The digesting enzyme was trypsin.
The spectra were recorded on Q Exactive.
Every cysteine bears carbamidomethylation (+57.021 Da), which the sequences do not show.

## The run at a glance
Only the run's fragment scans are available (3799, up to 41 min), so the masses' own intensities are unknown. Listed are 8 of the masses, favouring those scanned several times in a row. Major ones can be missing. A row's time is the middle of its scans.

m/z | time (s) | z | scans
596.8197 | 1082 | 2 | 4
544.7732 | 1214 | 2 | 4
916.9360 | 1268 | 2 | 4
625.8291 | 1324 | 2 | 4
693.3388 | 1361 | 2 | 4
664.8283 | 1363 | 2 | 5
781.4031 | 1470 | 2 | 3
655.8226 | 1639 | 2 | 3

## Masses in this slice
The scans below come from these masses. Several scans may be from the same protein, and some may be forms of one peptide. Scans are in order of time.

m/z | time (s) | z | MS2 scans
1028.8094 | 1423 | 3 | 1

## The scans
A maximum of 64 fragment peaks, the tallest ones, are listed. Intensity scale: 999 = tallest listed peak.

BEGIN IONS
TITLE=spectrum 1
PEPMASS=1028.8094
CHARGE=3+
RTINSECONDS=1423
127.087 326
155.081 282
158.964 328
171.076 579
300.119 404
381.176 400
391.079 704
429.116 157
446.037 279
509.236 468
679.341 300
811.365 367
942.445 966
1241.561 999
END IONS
Rank 1: GIP(ox)GPPGSP(ox)GPQGFQGPPGEP(ox)GEPGSSGPMGPR (speculative) or GIPGPP(ox)GSP(ox)GPQGFQGPPGEP(ox)GEPGSSGPMGPR (speculative)
Too few site-determining ions to place the modification firmly.
Matched peaks for the leading candidate:
1241.56  y13
942.45  y10
171.08  internal P(ox)G
509.24  internal P(ox)GPPGS
300.12  internal GEP(ox)
381.18  internal PPGE
811.37  y17 2+
127.09  internal GP-CO
679.34  b8
155.08  internal GP

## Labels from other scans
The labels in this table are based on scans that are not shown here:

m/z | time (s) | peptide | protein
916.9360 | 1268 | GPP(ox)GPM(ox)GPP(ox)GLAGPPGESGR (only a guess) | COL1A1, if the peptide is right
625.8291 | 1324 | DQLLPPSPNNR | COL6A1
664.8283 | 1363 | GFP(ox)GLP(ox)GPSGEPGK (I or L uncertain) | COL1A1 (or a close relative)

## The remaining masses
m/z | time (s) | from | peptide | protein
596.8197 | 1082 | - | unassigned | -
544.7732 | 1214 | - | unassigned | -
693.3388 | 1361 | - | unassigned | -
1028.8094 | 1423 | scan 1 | GIP(ox)GPPGSP(ox)GPQGFQGPPGEP(ox)GEPGSSGPMGPR (only a guess) | -
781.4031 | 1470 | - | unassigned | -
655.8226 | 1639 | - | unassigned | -